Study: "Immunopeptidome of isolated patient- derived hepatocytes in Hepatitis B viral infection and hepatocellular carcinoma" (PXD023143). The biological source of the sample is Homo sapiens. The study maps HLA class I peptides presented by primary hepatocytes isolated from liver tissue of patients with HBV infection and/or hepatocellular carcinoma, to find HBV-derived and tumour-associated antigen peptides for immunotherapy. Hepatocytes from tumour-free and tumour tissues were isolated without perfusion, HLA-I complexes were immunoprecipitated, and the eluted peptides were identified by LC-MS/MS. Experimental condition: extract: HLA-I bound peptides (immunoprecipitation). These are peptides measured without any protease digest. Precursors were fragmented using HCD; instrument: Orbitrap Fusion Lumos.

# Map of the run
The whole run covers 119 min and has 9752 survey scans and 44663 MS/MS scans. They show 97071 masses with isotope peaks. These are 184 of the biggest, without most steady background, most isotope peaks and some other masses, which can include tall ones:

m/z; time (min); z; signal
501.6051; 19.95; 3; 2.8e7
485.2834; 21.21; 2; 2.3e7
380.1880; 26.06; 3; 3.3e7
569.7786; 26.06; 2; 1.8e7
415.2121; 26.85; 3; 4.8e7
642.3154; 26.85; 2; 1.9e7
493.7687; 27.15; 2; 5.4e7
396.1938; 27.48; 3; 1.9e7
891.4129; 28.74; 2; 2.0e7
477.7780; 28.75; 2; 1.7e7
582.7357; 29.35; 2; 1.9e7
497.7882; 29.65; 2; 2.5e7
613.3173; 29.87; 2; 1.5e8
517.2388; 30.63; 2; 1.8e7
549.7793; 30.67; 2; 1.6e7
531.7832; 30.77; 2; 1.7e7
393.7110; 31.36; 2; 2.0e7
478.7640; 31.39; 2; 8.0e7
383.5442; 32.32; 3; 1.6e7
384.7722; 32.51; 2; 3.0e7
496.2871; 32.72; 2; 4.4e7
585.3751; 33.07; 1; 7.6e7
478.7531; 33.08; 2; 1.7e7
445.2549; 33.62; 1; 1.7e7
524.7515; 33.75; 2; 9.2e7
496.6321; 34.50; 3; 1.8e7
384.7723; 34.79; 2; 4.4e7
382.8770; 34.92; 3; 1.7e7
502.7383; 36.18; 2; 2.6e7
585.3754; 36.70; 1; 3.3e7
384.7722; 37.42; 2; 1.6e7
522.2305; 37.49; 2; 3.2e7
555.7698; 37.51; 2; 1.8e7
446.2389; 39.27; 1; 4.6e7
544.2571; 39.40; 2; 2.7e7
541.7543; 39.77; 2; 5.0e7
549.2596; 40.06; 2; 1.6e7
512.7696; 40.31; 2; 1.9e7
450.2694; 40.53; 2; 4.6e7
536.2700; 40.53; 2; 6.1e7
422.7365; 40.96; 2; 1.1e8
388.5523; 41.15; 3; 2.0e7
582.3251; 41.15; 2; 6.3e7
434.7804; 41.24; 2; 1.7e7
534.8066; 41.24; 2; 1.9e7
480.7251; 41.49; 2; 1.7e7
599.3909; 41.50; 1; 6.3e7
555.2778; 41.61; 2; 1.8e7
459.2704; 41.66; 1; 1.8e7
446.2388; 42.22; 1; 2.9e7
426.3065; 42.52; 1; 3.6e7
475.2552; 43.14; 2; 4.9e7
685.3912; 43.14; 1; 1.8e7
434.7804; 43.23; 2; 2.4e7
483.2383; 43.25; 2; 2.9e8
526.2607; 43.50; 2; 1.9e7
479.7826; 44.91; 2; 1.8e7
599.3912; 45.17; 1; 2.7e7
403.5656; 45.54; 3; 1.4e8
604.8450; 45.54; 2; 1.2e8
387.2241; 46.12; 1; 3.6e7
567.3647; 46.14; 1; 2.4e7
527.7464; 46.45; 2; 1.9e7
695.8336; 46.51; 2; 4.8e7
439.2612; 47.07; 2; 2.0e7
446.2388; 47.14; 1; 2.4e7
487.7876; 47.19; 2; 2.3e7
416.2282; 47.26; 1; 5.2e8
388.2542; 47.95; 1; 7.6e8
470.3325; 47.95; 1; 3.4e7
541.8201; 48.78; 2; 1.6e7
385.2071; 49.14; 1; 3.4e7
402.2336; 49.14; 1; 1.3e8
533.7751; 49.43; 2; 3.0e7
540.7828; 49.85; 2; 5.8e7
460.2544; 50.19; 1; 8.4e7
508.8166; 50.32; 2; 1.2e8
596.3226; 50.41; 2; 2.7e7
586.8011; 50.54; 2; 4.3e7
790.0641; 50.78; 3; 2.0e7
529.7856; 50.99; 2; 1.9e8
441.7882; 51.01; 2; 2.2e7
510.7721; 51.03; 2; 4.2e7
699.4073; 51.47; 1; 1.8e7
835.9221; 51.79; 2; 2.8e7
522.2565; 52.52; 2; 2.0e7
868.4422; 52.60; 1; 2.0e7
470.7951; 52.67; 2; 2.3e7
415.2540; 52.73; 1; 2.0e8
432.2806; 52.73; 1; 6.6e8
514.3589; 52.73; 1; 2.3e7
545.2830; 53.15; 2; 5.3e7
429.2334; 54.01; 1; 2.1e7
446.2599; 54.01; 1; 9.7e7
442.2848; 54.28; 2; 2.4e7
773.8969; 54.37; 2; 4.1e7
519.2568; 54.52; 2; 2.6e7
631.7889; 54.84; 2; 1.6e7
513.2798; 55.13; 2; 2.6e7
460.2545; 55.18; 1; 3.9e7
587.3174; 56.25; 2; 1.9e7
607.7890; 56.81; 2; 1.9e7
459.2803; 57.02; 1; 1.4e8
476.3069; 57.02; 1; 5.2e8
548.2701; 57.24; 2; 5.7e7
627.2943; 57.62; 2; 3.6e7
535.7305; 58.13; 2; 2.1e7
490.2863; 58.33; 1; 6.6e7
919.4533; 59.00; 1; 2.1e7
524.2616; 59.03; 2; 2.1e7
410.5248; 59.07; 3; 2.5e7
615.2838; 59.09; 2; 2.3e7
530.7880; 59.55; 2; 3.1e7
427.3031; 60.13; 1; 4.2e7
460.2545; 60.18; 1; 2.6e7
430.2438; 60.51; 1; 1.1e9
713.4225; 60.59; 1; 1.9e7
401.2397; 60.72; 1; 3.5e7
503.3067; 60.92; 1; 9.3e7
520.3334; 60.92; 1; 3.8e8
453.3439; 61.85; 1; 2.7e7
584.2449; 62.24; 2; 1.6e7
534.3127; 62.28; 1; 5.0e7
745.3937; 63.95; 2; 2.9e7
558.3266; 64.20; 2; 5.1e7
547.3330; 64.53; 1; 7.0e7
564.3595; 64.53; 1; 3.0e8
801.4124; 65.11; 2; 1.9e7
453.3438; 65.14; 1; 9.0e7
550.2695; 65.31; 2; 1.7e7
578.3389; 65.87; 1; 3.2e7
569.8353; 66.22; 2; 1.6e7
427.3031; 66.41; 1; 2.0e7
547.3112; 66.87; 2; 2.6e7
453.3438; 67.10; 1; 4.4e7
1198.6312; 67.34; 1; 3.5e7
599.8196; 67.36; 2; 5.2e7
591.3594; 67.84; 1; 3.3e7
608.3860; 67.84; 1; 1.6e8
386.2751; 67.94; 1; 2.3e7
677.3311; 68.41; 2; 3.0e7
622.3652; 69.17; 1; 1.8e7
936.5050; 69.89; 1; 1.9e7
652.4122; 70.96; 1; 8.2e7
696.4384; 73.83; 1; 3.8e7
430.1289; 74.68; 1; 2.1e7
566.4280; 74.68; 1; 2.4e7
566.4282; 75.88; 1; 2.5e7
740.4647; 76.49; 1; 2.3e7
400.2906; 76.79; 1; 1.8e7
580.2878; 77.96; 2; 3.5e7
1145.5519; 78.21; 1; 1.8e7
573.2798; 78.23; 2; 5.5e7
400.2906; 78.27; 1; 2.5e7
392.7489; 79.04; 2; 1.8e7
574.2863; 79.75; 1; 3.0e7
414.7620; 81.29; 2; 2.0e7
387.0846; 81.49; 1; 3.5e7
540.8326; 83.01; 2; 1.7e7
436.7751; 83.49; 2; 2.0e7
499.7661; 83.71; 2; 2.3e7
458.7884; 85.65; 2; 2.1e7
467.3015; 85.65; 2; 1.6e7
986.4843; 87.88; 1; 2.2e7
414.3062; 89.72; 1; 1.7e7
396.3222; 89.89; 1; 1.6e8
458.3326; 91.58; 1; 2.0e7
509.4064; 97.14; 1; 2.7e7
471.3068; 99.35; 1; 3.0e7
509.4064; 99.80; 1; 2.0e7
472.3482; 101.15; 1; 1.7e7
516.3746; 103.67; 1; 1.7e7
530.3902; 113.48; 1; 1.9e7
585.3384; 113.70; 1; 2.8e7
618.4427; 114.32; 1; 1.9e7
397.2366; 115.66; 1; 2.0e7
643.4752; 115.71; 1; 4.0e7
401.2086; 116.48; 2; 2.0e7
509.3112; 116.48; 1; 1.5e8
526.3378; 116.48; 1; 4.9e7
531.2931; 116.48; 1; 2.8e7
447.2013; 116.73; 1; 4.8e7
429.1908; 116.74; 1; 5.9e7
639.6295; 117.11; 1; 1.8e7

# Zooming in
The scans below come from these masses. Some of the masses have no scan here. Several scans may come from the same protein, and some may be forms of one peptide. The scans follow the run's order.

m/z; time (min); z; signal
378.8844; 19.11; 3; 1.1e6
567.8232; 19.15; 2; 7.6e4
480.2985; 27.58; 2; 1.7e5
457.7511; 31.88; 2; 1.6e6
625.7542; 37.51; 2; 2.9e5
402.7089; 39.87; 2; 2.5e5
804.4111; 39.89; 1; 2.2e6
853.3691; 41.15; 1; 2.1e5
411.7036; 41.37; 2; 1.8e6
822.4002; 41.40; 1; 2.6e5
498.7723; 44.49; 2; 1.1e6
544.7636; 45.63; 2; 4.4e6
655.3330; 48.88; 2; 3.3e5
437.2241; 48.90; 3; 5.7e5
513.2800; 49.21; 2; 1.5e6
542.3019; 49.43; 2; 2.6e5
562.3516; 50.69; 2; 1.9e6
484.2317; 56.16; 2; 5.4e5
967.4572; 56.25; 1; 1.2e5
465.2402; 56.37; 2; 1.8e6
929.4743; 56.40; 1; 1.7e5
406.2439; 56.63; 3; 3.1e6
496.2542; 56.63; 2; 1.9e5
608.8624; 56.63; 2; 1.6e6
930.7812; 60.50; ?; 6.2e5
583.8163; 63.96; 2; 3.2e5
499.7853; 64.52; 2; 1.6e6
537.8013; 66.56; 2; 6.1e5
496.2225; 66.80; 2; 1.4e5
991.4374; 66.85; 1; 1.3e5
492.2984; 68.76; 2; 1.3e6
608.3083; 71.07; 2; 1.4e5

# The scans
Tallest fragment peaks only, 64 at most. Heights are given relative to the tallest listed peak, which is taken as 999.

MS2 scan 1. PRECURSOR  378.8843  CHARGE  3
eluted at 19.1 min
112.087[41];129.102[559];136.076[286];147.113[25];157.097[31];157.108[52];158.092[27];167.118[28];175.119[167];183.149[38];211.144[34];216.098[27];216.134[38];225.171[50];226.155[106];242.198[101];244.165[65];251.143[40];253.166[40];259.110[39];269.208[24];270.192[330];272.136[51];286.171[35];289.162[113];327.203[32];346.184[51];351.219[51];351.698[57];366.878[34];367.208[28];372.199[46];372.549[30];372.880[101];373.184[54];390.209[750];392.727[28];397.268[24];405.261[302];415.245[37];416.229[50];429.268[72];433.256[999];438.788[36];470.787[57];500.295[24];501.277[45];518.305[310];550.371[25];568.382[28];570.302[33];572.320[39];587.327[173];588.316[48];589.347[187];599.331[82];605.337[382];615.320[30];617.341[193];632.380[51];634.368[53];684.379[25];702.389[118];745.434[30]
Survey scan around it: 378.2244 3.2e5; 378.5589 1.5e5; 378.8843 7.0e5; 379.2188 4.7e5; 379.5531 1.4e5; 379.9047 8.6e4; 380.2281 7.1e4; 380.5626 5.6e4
Leading candidate: RIYPSKTNR (confidence 0.99)
Source protein: WAS/WASL-interacting protein family member 2 (WIPF2, Q8TF74)
Fragment matches: b3 (433.256), y3 (390.209), y5 (605.337), b2 (270.192), y4 (518.305), a3 (405.261), imm(Y) (136.076), b5 (617.341), a5 (589.347), y5-18 (587.327), y1 (175.119), y6 (702.389), y2 (289.162), precursor-18^3 (372.880), a2 (242.198), b5-18 (599.331), y6^2 (351.698), y3-17 (373.184), y1-18 (157.108), y2-17 (272.136), b3-17 (416.229), y5-17 (588.316), y3-18 (372.199), y4-17 (501.277), imm(R-17) (112.087), y4-17^2 (251.143), b2-17 (253.166), internal SK (216.134), b3-18 (415.245), b6 (745.434), internal TN (216.098), y1-17 (158.092), y6-18 (684.379), y4-18 (500.295)

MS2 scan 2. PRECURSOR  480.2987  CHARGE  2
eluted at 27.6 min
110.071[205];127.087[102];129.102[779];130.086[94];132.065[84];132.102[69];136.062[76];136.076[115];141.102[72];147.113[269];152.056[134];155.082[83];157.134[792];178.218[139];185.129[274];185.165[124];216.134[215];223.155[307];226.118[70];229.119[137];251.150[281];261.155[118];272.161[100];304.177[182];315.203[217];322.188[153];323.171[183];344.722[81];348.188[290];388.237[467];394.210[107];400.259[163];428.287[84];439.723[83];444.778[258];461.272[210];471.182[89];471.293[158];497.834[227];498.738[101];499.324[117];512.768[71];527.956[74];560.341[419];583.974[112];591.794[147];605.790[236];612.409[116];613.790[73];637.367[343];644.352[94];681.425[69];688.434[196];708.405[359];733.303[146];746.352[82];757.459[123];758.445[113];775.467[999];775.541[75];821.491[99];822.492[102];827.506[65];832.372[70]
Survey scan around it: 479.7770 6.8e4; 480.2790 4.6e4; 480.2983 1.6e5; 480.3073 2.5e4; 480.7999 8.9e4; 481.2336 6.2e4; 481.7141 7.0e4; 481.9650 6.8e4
Leading candidate: ALSKVISNK (confidence 0.99)
Source protein: Phosphatidylinositol-3,5-bisphosphate 3-phosphatase MTMR4 (MTMR4, Q9NYA4)
Fragment matches: y7 (775.467), a2 (157.134), y1-18 (129.102), y7^2 (388.237), y5 (560.341), y3 (348.188), b2 (185.129), y1 (147.113), y8^2 (444.778), internal SKV (315.203), internal SK (216.134), y4 (461.272), y6 (688.434), b4 (400.259), precursor-18^2 (471.293), y7-18 (757.459), y2 (261.155), b5 (499.324), b6 (612.409), y7-17 (758.445), b3 (272.161), y1-17 (130.086), internal LSKV (428.287), y6^2 (344.722), b7-18 (681.425)

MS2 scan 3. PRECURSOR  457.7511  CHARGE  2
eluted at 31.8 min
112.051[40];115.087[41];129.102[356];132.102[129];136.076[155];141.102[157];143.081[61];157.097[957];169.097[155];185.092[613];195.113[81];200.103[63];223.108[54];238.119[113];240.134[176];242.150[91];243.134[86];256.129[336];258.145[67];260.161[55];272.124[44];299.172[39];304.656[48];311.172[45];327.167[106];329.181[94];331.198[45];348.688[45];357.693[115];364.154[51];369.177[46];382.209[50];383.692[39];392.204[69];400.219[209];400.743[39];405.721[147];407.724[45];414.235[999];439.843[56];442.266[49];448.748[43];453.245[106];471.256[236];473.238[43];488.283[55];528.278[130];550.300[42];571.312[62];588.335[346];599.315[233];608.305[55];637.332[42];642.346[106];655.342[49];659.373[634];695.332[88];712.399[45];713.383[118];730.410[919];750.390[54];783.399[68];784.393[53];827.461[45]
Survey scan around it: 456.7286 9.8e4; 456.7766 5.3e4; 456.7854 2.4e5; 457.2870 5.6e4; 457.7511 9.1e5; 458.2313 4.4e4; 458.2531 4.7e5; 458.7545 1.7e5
Leading candidate: SPAAEKAQL (confidence 0.99)
Source protein: Chloride channel CLIC-like protein 1 (CLCC1, Q96S66)
Fragment matches: y8^2 (414.235), a2 (157.097), y7 (730.410), y6 (659.373), b2 (185.092), y5 (588.335), b3 (256.129), internal AAEK (400.219), internal PAA (240.134), internal PA-28 (141.102), internal PA (169.097), y8-17^2 (405.721), y1 (132.102), y7-17 (713.383), b3-18 (238.119), y6-17 (642.346), b4 (327.167), internal AEK (329.181), y2-18 (242.150), y2-17 (243.134), b8^2 (392.204), b8 (783.399), internal EK (258.145), internal AQ (200.103), y5-17 (571.312), internal AA (143.081), y2 (260.161), y4-17 (442.266), b7 (655.342), internal PAAE (369.177), y8 (827.461), y7-18 (712.399), internal AEK-18 (311.172), y3 (331.198), internal AAE (272.124), precursor-18^2 (448.748), b7-18 (637.332), internal AA-28 (115.087), b8-17^2 (383.692), a4 (299.172)

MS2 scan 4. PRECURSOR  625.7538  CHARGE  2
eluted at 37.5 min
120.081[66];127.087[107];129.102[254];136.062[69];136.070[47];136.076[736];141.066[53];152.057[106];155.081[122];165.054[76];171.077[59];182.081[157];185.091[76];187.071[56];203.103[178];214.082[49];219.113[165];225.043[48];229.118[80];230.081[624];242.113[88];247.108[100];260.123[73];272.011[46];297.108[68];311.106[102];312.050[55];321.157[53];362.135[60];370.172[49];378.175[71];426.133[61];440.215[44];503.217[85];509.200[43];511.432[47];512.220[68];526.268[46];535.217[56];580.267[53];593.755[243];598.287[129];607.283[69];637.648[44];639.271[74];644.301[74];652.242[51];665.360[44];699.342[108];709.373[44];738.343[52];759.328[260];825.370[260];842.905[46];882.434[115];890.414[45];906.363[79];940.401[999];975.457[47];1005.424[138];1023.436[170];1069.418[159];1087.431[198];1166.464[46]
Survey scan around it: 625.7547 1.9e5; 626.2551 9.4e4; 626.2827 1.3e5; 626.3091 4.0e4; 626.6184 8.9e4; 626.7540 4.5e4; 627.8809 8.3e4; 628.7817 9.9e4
Leading candidate: YM(ox)DSVRDADY (confidence 0.99)
Source protein: Mineralocorticoid receptor (NR3C2, P08235)
Fragment matches: y8 (940.401), imm(Y) (136.076), y7 (825.370), precursor-64^2 (593.755), y9 (1087.431), y9-64 (1023.436), b9 (1069.418), y1 (182.081), b9-64 (1005.424), b2 (311.106), b2-64 (247.108), y5 (639.271), y2 (297.108), b3 (426.133), b3-64 (362.135), b9^2 (535.217), y6 (738.343)

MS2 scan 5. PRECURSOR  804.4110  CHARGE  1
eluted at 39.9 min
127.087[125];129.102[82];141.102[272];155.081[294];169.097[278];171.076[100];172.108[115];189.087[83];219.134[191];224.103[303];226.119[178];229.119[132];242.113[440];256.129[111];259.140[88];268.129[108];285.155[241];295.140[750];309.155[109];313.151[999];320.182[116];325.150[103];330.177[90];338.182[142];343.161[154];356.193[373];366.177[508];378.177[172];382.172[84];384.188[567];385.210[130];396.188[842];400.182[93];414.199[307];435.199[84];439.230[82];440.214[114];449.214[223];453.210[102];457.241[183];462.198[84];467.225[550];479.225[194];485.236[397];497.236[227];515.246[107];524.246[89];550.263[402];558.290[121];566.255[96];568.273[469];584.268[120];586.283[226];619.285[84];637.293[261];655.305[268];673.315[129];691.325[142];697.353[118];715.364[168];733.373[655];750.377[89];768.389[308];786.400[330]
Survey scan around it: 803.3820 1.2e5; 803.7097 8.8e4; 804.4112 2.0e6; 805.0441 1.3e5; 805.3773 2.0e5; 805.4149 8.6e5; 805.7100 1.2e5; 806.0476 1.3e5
Leading candidate: APGSATTSL (confidence 0.99)
Source protein: Sialoadhesin (SIGLEC1, Q9BZZ2)
Fragment matches: b4 (313.151), b4-18 (295.140), y8 (733.373), b5 (384.188), b6-18 (467.225), b5-18 (366.177), b7-18 (568.273), internal PGS (242.113), b6 (485.236), a5 (356.193), precursor-18 (786.400), internal PGSAT (414.199), internal PGS-18 (224.103), internal PG (155.081), b2 (169.097), a2 (141.102), b8-18 (655.305), a4 (285.155), b7 (586.283), y2 (219.134), a6 (457.241), b3 (226.119), y8-18 (715.364), b8 (673.315), internal PG-28 (127.087), a7 (558.290), y3 (320.182), internal PGSATT (515.246), internal TS-18 (171.076), internal TS (189.087)

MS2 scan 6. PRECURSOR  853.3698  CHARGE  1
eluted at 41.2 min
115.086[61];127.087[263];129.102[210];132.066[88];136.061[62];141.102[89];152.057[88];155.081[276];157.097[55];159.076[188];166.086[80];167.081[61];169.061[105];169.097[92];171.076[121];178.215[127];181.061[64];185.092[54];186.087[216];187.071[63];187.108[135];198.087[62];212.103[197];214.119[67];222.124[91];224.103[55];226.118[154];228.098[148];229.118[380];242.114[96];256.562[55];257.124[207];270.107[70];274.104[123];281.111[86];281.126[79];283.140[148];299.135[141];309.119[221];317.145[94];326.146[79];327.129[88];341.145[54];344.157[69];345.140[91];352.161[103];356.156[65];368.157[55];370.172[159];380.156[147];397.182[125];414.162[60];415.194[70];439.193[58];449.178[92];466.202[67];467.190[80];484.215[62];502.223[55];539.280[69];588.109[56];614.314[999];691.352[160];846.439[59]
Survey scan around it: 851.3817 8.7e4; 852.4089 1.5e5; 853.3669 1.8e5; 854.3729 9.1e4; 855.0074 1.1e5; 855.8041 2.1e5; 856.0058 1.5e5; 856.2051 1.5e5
Leading candidate: GQASASADF (confidence 0.90)
Source protein: Sialoadhesin (SIGLEC1, Q9BZZ2)
Fragment matches: b2 (186.087), b3 (257.124), b5-18 (397.182), b4-17 (327.129), y2 (281.111), y1 (166.086), b4-18 (326.146), b5 (415.194), b4 (344.157), b6-18 (484.215), b6 (502.223)

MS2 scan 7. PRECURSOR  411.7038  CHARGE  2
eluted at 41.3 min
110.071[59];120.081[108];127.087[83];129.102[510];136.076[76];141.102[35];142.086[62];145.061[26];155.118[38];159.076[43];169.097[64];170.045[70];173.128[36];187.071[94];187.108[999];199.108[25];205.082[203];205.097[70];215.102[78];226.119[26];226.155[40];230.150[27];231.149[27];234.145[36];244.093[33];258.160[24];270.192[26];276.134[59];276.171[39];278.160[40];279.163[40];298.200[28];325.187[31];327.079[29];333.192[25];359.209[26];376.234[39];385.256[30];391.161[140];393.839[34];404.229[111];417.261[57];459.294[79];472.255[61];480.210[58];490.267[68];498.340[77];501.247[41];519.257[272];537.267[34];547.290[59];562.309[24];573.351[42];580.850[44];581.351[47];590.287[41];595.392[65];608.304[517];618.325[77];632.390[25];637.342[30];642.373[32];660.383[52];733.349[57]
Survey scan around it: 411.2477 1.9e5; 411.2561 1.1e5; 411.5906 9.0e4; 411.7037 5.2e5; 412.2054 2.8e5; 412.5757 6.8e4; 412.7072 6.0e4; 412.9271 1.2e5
Leading candidate: DVKFGADA (confidence 0.99)
Source protein: 60 kDa heat shock protein, mitochondrial (HSPD1, P10809)
Fragment matches: a2 (187.108), y6 (608.304), y2 (205.082), internal FGAD (391.161), internal KFGA (404.229), imm(F) (120.081), y2-18 (187.071), b2 (215.102), b6 (618.325), internal FG (205.097), b4 (490.267), b4-18 (472.255), internal FGA (276.134), b5 (547.290), y5 (480.210), b7 (733.349), y6-18 (590.287), internal KF (276.171), internal GAD (244.093), b3-18 (325.187), internal KFG (333.192)

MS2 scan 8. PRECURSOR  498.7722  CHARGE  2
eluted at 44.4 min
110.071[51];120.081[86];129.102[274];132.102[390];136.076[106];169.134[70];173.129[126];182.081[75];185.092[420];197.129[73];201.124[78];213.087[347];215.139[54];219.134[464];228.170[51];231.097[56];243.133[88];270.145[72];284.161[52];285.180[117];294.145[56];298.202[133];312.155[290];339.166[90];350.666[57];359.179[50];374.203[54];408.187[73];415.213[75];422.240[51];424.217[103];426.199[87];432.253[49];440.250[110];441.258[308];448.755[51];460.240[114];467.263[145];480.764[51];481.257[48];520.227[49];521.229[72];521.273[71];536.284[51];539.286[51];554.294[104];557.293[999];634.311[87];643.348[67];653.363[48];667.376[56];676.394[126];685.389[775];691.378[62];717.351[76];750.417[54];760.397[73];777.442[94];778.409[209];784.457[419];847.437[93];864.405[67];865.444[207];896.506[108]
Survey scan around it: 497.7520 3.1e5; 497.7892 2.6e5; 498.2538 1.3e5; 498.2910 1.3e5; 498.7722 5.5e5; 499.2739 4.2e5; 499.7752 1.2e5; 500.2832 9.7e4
Leading candidate: DPVKPPGSSL (confidence 0.99)
Source protein: GRB2-associated-binding protein 1 (GAB1, Q13480)
Fragment matches: y6 (557.293), y7 (685.389), y2 (219.134), a2 (185.092), y8 (784.457), y1 (132.102), b2 (213.087), y9^2 (441.258), b3 (312.155), b8 (778.409), b9 (865.444), y5 (460.240), b4 (440.250), b9-18^2 (424.217), b9-18 (847.437), internal PPGS (339.166), internal PPGSS (426.199), y2-18 (201.124), b8-18 (760.397), internal PV (197.129), internal PV-28 (169.134), b7 (691.378), y7-18 (667.376), b3-18 (294.145), a8 (750.417), a3 (284.161), y6-18 (539.286), b4-18 (422.240), internal VK (228.170), y9-18^2 (432.253)

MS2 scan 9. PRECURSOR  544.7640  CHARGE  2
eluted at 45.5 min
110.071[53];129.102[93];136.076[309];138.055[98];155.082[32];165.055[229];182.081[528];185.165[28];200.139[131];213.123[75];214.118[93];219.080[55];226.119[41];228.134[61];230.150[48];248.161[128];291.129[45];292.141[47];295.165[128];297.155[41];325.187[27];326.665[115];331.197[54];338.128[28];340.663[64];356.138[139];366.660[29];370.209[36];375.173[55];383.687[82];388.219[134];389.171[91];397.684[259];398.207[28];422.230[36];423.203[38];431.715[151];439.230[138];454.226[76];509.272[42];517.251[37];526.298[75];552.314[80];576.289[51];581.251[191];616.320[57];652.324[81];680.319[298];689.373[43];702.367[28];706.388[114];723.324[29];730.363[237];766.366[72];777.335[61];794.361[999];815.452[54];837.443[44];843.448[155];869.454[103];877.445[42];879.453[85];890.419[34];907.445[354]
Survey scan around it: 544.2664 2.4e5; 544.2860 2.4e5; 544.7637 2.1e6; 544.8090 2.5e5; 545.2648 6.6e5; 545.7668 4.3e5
Leading candidate: AM(ox)HPQVNIY (confidence 0.99)
Source protein: Fascin (FSCN1, Q16658)
Fragment matches: b7 (794.361), y1 (182.081), b8 (907.445), imm(Y) (136.076), b6 (680.319), b7^2 (397.684), b7-64 (730.363), b5 (581.251), b8-64 (843.448), b3 (356.138), internal PQVN (439.230), internal QV-28 (200.139), y2 (295.165), internal VN (214.118), b7-17^2 (389.171), a8 (879.453), a6 (652.324), internal PQVNI (552.314), b8^2 (454.226), a7 (766.366), b6^2 (340.663), internal QV (228.134), b7-17 (777.335), b6-64 (616.320), b2 (219.080), imm(H) (110.071), b3-64 (292.141), b5^2 (291.129), internal PQ (226.119), b5-64 (517.251), b8-17 (890.419), b2-64 (155.082), b3-18 (338.128), internal PQV (325.187)

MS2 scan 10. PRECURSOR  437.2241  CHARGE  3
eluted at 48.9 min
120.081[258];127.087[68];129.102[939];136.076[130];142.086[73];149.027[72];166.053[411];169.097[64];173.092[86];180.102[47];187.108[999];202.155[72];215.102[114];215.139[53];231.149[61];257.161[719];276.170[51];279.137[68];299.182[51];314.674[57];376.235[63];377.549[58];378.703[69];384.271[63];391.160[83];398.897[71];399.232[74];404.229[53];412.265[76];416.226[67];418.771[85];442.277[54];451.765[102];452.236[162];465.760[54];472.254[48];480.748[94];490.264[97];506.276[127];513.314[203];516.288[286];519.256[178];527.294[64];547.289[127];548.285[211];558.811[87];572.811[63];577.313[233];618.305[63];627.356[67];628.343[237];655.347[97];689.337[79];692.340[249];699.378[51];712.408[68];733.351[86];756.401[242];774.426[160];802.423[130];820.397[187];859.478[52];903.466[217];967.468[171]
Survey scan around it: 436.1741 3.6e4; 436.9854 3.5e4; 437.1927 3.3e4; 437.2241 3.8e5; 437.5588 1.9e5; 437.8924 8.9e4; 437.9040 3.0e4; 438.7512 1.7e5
Against scan 7, this peptide measures about 487.26 Da heavier. Recurring here: that scan's b2, b4, b5 and b7. Moved by the same mass: that scan's y2 to 692.340 (y6 here), y5 to 967.468 (y9 here).
Leading candidate: DVKFGADARALM(ox) (confidence 0.99)
Source protein: 60 kDa heat shock protein, mitochondrial (HSPD1, P10809)
Fragment matches: a2 (187.108), y1 (166.053), y10-64^2 (516.288), imm(F) (120.081), y6 (692.340), y8-64 (756.401), y6-64 (628.343), y5 (577.313), y9-64 (903.466), y10^2 (548.285), y5-64 (513.314), y8 (820.397), y9 (967.468), b5 (547.289), y4 (506.276), b2 (215.102), b4 (490.264), b9^2 (480.748), b7 (733.351), internal FGAD (391.160), internal ARAL (412.265), y2 (279.137), b11^2 (572.811), y4-64 (442.277), internal KFGA (404.229), y2-64 (215.139), y7-64 (699.378), internal ARA (299.182), b4-18 (472.254)

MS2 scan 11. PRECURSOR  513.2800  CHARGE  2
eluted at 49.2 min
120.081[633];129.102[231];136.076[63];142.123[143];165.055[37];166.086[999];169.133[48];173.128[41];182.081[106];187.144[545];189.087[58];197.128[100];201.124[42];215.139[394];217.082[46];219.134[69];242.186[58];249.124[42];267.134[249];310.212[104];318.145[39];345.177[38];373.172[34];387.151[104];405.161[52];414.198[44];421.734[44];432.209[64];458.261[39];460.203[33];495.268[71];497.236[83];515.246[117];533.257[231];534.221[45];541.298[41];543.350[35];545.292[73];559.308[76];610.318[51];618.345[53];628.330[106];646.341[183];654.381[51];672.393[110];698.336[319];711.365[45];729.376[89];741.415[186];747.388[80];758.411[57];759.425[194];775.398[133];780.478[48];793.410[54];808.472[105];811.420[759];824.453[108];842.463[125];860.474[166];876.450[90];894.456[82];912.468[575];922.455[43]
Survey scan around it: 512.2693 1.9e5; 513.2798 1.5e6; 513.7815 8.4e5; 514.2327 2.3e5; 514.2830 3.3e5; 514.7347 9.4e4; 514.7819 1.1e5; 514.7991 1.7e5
Leading candidate: ITIKSESTF (confidence 0.99)
Source protein: Fatty acid-binding protein, adipocyte (FABP4, P15090)
Fragment matches: y1 (166.086), y7 (811.420), imm(F) (120.081), y8 (912.468), a2 (187.144), b2 (215.139), y6 (698.336), y2 (267.134), b7 (759.425), b7-18 (741.415), b8 (860.474), b8-18 (842.463), b6 (672.393), b3-18 (310.212), b2-18 (197.128), y8-18 (894.456), internal KSES (432.209), internal ST (189.087), internal IK (242.186), y7-18 (793.410), internal SEST (405.161), b6-18 (654.381), internal SE (217.082), b8-18^2 (421.734), y2-18 (249.124), internal IKSE (458.261), internal KSE (345.177), b5 (543.350)

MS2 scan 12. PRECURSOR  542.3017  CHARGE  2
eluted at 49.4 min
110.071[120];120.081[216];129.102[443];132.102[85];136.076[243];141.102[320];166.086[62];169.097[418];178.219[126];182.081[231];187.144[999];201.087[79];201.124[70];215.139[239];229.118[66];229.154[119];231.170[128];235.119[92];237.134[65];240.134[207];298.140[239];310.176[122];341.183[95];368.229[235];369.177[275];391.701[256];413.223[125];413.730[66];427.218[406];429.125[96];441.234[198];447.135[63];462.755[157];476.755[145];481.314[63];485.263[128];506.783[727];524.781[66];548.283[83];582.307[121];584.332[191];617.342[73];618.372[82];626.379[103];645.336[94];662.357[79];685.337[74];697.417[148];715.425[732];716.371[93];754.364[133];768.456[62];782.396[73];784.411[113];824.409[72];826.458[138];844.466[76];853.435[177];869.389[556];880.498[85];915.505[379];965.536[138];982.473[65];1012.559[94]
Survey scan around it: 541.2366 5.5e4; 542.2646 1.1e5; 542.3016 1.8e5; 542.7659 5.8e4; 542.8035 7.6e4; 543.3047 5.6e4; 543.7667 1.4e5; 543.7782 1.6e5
Leading candidate: APAEPHIHVL (confidence 0.99)
Source protein: Sialoadhesin (SIGLEC1, Q9BZZ2)
Fragment matches: y6 (715.425), y9^2 (506.783), b2 (169.097), b8^2 (427.218), y8 (915.505), a2 (141.102), b4 (369.177), internal PAE (298.140), y3 (368.229), b3 (240.134), internal PHIHV (584.332), b8 (853.435), b9^2 (476.755), y7-18 (826.458), internal PHIH (485.263), y2 (231.170), imm(H) (110.071), a4 (341.183), y9 (1012.559), internal PAEPHI (645.336), b7 (716.371), internal PH (235.119), y1 (132.102), y5 (618.372), internal AE (201.087), y7 (844.466), y7-18^2 (413.730), internal HV (237.134), y4 (481.314)

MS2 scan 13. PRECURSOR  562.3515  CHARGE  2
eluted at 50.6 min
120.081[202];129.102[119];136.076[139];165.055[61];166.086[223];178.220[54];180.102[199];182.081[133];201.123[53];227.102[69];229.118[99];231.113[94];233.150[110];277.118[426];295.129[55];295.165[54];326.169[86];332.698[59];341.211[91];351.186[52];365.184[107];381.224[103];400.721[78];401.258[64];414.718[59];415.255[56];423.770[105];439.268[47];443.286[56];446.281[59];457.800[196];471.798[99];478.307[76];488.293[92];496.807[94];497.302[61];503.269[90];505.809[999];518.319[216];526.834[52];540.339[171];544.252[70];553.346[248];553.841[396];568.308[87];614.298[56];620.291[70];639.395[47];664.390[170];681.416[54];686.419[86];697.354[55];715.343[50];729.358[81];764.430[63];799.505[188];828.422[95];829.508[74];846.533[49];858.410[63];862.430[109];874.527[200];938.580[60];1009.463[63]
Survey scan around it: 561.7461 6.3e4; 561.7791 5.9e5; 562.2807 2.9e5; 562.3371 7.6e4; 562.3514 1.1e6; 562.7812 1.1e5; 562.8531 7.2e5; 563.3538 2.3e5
Leading candidate: APRLSRPITL (confidence 0.99)
Source protein: Sialoadhesin (SIGLEC1, Q9BZZ2)
Fragment matches: precursor-17^2 (553.841), precursor-18^2 (553.346), y9-17^2 (518.319), b8-17 (874.527), y7 (799.505), b6-17 (664.390), y2 (233.150), b7-17^2 (381.224), b9^2 (496.807), b9-17^2 (488.293), b6^2 (341.211), y6 (686.419), y8^2 (478.307), y8-17 (938.580), b8^2 (446.281), b6-17^2 (332.698), y4 (443.286), b6 (681.416), y9^2 (526.834)
Probable second peptide in the scan: IM(ox)KNPEVEF (2+), giving y1 (166.086), y2 (295.129), b4 (503.269), y5 (620.291), b6 (729.358), y7 (862.430), y8 (1009.463)

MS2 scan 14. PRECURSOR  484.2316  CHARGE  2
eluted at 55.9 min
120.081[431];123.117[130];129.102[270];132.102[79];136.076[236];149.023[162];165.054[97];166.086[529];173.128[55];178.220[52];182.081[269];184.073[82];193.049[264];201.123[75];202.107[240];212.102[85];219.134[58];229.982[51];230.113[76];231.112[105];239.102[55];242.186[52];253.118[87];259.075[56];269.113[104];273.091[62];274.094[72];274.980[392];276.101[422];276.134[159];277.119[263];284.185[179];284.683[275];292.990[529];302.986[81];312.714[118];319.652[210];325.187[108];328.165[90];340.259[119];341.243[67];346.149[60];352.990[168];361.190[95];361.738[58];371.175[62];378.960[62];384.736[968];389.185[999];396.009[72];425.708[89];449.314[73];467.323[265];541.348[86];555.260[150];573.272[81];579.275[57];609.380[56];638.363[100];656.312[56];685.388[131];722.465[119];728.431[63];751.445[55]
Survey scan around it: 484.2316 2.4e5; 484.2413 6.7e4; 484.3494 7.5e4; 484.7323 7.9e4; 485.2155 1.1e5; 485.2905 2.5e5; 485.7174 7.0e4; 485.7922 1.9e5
Leading candidate: M(ox)QIPSTQF (confidence 0.95)
Source protein: Catenin beta-1 (CTNNB1, P35222)
Fragment matches: b3 (389.185), y1 (166.086), imm(F) (120.081), b2 (276.101), y2-17 (277.119), y2-18 (276.134), b5-18 (555.260), b3-64 (325.187), a3 (361.190), b2-64 (212.102), b5 (573.272), b3-18 (371.175), y5 (579.275), b2-17 (259.075), b6-18 (656.312)

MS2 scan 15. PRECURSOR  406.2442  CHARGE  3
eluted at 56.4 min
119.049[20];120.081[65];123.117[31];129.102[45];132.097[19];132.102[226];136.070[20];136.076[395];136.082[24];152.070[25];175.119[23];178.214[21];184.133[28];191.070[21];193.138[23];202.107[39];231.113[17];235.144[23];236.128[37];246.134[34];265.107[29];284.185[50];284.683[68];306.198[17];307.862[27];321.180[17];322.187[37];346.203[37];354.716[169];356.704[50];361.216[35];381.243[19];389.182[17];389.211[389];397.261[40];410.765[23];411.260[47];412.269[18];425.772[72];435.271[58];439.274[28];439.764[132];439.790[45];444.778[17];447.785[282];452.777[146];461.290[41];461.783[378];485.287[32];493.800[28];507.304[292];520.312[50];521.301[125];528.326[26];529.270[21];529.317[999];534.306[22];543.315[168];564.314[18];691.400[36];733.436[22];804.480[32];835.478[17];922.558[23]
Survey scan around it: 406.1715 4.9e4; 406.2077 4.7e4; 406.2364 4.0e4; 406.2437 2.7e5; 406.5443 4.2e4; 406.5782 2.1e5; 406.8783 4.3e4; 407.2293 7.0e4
Leading candidate: APRNLRLTYL (confidence 0.90)
Source protein: Sialoadhesin (SIGLEC1, Q9BZZ2)
Fragment matches: imm(Y) (136.076), b8^2 (461.783), y1 (132.102), b6^2 (354.716), b9^2 (543.315), b8-18^2 (452.777), b7^2 (411.260), b6-17^2 (346.203), b6-17 (691.400), b7-17 (804.480), b8 (922.558), internal RLTY (534.306)

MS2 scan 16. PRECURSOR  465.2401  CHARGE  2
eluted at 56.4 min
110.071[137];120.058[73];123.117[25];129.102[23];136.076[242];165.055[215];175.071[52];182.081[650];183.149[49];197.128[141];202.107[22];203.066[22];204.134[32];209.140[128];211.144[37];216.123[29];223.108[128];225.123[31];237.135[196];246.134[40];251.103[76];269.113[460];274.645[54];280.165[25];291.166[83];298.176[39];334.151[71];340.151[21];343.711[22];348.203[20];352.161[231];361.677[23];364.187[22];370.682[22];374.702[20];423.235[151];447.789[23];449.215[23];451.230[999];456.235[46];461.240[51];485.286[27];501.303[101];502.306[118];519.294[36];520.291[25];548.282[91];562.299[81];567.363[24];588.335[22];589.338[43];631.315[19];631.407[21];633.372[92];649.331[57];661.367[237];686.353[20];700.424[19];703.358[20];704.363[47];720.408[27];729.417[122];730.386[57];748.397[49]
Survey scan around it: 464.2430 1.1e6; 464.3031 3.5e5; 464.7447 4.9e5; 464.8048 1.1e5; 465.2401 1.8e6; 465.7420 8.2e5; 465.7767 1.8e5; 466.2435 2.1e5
Leading candidate: HVDVPLSY (confidence 0.99)
Source protein: Solute carrier organic anion transporter family member 1B3 (SLCO1B3, Q9NPD5) (or a close relative)
Fragment matches: b4 (451.230), y1 (182.081), y2 (269.113), imm(Y) (136.076), b6 (661.367), b3 (352.161), b2 (237.135), a4 (423.235), internal VP (197.128), imm(H) (110.071), a2 (209.140), a6 (633.372), b5 (548.282), y2-18 (251.103), b3-18 (334.151), b7-18 (730.386), b5^2 (274.645), y4-18 (461.240), internal PL-28 (183.149), b7 (748.397), precursor-18^2 (456.235), internal PLS (298.176), internal PL (211.144), a7 (720.408), internal PLS-18 (280.165), a5 (520.291), y3-18 (364.187), b7^2 (374.702)

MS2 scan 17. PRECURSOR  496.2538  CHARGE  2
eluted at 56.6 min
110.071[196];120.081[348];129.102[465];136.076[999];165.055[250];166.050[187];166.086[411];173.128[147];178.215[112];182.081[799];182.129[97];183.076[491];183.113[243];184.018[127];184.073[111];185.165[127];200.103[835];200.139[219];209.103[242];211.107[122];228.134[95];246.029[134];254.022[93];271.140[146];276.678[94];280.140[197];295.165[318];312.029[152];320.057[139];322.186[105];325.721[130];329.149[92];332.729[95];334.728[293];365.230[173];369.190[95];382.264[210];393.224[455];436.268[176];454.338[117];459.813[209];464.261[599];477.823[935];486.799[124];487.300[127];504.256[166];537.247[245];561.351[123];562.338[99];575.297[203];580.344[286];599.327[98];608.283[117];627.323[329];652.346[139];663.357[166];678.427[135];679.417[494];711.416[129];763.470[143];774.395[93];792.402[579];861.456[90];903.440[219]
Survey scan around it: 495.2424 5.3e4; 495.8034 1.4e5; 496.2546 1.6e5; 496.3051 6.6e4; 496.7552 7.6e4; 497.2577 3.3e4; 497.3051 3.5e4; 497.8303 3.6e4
Leading candidate: AQALAHAYF (confidence 0.99)
Source protein: Mitogen-activated protein kinase 14 (MAPK14, Q16539)
Fragment matches: imm(Y) (136.076), b2 (200.103), y7 (792.402), b2-17 (183.076), internal ALAH (393.224), y1 (166.086), imm(F) (120.081), y4 (537.247), y8-17 (903.440), b6-17 (575.297), internal AHA (280.140), imm(H) (110.071), b7 (663.357), b3 (271.140), y5 (608.283), internal LAH (322.186), y2 (329.149)

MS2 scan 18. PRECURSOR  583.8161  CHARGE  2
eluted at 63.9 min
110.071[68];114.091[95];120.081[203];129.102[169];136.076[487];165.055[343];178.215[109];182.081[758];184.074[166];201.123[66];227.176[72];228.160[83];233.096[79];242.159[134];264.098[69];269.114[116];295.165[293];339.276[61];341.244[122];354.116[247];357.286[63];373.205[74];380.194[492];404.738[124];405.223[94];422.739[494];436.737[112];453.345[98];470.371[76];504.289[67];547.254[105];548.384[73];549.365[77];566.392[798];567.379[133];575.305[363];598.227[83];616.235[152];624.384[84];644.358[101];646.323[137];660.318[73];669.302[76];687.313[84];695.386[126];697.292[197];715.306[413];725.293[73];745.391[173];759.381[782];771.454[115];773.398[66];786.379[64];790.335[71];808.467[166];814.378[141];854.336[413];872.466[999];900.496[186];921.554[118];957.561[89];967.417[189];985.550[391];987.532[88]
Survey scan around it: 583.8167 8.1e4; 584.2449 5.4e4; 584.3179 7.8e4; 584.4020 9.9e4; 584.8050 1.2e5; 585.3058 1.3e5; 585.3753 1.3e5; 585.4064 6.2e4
Leading candidate: VQRLM(ox)DILY (confidence 0.98)
Source protein: Microtubule-associated protein RP/EB family member 2 (MAPRE2, Q15555)
Fragment matches: b7 (872.466), b6 (759.381), y1 (182.081), b6^2 (380.194), imm(Y) (136.076), b8 (985.550), precursor-17^2 (575.305), y2 (295.165), b7-64 (808.467), b6-64 (695.386), b8-64 (921.554), b7^2 (436.737), b5 (644.358), a8 (957.561)

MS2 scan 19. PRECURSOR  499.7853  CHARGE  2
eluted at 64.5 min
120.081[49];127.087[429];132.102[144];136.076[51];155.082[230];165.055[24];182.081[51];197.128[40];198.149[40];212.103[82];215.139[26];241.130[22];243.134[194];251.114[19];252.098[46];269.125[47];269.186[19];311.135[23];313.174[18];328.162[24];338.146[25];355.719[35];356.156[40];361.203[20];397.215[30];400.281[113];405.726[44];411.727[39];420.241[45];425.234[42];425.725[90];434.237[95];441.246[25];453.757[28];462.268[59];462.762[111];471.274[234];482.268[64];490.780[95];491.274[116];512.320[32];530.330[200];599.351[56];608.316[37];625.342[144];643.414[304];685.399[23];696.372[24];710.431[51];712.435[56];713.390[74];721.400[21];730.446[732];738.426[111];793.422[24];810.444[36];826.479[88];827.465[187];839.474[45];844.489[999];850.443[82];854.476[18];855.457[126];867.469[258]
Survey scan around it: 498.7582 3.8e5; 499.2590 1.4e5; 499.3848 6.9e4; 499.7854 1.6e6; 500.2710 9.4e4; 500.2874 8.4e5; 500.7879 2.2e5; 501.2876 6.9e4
Leading candidate: GPNSLRLEI (confidence 0.99)
Source protein: Sialoadhesin (SIGLEC1, Q9BZZ2)
Fragment matches: y7 (844.489), y6 (730.446), a2 (127.087), y5 (643.414), b8 (867.469), y8^2 (471.274), b2 (155.082), y4 (530.330), y2-18 (243.134), y7-17 (827.465), y1 (132.102), b6 (625.342), precursor-17^2 (491.274), y8-17^2 (462.762), b7 (738.426), precursor-18^2 (490.780), b8^2 (434.237), b8-17^2 (425.725), y7-18 (826.479), internal PN (212.103), b8-17 (850.443), y8-18^2 (462.268), y6-18 (712.435), a7 (710.431), b3 (269.125), b3-17 (252.098), a8 (839.474), b8-18^2 (425.234), b4 (356.156), b6-17 (608.316), y4-18 (512.320), b4-18 (338.146), a4 (328.162), a3 (241.130), b7-17 (721.400), b7-17^2 (361.203), b3-18 (251.114), b6^2 (313.174)

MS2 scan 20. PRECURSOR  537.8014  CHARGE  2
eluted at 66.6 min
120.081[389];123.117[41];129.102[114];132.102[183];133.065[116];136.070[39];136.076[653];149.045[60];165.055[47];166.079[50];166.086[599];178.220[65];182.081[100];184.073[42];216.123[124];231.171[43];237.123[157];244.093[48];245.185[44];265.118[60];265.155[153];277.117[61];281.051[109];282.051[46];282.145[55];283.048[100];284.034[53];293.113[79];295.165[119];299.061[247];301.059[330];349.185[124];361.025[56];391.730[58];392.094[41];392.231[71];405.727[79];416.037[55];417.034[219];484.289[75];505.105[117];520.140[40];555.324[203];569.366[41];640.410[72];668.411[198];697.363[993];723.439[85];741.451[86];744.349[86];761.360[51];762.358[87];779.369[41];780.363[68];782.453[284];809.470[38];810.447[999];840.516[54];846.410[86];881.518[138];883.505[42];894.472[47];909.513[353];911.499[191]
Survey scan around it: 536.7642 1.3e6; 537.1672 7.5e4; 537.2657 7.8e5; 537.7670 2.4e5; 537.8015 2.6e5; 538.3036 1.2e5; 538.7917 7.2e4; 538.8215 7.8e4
Leading candidate: TQRPVDIVF (confidence 0.90)
Source protein: Collagen alpha-2(VI) chain (COL6A2, P12110)
Fragment matches: b7 (810.447), b6 (697.363), y1 (166.086), imm(F) (120.081), b8 (909.513), a7 (782.453), y2 (265.155), a8 (881.518), b6^2 (349.185), b7^2 (405.727)

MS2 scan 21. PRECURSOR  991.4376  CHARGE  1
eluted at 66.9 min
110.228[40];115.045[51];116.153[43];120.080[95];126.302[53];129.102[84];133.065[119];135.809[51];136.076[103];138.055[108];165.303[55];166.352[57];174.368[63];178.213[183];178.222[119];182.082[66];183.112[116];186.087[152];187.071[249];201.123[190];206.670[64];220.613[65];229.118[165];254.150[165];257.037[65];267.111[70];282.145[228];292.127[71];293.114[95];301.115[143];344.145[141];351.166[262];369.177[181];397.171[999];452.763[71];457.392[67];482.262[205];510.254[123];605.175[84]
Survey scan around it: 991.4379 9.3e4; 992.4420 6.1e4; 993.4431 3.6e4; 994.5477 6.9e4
Leading candidate: (pyro)-QVADIDGQY (confidence 0.98)
Source protein: Catenin beta-1 (CTNNB1, P35222)
Fragment matches: b4 (397.171), b3 (282.145), a5 (482.262), a4 (369.177), a3 (254.150), internal DGQ (301.115), internal DID (344.145), b5 (510.254), a2 (183.112), imm(Y) (136.076), y2-18 (292.127), y1 (182.082)

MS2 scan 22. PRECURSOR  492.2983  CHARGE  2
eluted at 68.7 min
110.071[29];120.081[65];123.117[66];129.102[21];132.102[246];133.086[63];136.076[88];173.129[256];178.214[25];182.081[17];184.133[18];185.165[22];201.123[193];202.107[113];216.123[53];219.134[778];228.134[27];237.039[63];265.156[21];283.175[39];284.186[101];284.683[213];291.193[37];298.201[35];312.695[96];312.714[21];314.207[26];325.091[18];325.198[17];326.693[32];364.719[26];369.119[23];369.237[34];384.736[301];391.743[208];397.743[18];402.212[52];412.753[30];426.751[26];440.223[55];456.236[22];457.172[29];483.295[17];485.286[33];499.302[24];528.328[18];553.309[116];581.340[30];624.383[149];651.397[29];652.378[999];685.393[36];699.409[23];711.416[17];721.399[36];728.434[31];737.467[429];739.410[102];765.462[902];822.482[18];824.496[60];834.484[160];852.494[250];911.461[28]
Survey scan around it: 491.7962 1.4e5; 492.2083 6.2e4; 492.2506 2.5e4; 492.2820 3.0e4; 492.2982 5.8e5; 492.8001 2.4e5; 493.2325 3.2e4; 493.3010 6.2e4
Leading candidate: APRDLVISI (confidence 0.99)
Source protein: Sialic acid-binding Ig-like lectin 10 (SIGLEC10, Q96LC7)
Fragment matches: b6 (652.378), b7 (765.462), y2 (219.134), a7 (737.467), b8 (852.494), y1 (132.102), y2-18 (201.123), b8-18 (834.484), a6 (624.383), b5 (553.309), a8 (824.496), b4 (440.223), b6^2 (326.693), internal PRDLV (581.340), b8^2 (426.751), y3-18 (314.207), precursor-18^2 (483.295), b3 (325.198)

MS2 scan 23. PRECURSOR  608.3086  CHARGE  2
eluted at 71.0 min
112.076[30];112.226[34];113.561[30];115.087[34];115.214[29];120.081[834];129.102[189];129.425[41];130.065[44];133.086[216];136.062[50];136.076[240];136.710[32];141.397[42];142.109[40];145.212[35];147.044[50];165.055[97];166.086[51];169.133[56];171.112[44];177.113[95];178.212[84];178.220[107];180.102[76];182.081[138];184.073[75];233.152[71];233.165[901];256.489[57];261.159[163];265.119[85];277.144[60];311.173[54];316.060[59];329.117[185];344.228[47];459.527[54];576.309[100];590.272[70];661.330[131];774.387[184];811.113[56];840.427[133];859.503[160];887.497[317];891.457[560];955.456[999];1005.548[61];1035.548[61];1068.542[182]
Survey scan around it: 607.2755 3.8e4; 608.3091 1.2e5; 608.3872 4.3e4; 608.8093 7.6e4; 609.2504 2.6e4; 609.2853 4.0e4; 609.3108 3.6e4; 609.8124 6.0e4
Leading candidate: FIDERLLM(ox)Y (confidence 0.99)
Source protein: Probable ribonuclease ZC3H12C (ZC3H12C, Q9C0D7)
Fragment matches: y7 (955.456), a2 (233.165), imm(F) (120.081), y7-64 (891.457), b7 (887.497), imm(Y) (136.076), y2 (329.117), y8 (1068.542), b2 (261.159), a7 (859.503), y1 (182.081), y6 (840.427), b5 (661.330), precursor-64^2 (576.309), y2-64 (265.119)

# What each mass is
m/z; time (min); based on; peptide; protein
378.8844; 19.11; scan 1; RIYPSKTNR; WIPF2
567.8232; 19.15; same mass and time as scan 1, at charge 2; RIYPSKTNR; WIPF2
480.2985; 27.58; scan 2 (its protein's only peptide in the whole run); ALSKVISNK; MTMR4 (rests on one peptide)
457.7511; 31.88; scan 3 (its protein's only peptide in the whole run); SPAAEKAQL; CLCC1 (rests on one peptide)
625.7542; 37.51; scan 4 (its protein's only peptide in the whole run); YM(ox)DSVRDADY; NR3C2 (rests on one peptide)
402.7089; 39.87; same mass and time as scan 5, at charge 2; APGSATTSL; SIGLEC1
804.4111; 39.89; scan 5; APGSATTSL; SIGLEC1
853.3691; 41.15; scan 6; GQASASADF; SIGLEC1
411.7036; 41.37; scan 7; DVKFGADA; HSPD1
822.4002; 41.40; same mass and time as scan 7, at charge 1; DVKFGADA; HSPD1
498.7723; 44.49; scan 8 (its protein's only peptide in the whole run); DPVKPPGSSL; GAB1 (rests on one peptide)
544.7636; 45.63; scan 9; AM(ox)HPQVNIY; FSCN1
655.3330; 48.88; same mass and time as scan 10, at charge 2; DVKFGADARALM(ox); HSPD1
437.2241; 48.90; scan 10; DVKFGADARALM(ox); HSPD1
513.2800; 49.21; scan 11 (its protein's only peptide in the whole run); ITIKSESTF; FABP4 (rests on one peptide)
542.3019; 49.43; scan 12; APAEPHIHVL; SIGLEC1
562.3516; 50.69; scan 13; APRLSRPITL; SIGLEC1
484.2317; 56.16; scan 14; M(ox)QIPSTQF; CTNNB1
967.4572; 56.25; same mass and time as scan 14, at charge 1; M(ox)QIPSTQF; CTNNB1
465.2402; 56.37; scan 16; HVDVPLSY; SLCO1B3 (or a close relative)
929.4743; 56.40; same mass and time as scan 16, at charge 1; HVDVPLSY; SLCO1B3 (or a close relative)
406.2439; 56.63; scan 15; APRNLRLTYL; SIGLEC1
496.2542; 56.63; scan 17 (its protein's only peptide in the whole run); AQALAHAYF; MAPK14 (rests on one peptide)
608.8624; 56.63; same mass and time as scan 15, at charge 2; APRNLRLTYL; SIGLEC1
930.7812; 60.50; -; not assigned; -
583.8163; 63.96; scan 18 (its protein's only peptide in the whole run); VQRLM(ox)DILY; MAPRE2 (rests on one peptide)
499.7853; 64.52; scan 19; GPNSLRLEI; SIGLEC1
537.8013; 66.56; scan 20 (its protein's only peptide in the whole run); TQRPVDIVF; COL6A2 (rests on one peptide)
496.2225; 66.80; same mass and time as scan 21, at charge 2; (pyro)-QVADIDGQY; CTNNB1
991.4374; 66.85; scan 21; (pyro)-QVADIDGQY; CTNNB1
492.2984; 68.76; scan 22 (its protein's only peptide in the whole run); APRDLVISI; SIGLEC10 (rests on one peptide)
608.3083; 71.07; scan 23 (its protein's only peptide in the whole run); FIDERLLM(ox)Y; ZC3H12C (rests on one peptide)

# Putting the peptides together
- Scans 5, 6, 12, 13, 15 and 19: 6 peptides of Sialoadhesin (SIGLEC1, Q9BZZ2). These scans cover residues 470-478, 964-972, 1074-1082, 1157-1166, 1171-1180 and 1581-1590 of its 1709 residues.
- Scans 7 and 10: 2 peptides of 60 kDa heat shock protein, mitochondrial (HSPD1, P10809). These scans cover residues 29-40 of its 573 residues.
- Scans 14 and 21: 2 peptides of Catenin beta-1 (CTNNB1, P35222). These scans cover residues 78-86 and 107-114 of its 781 residues.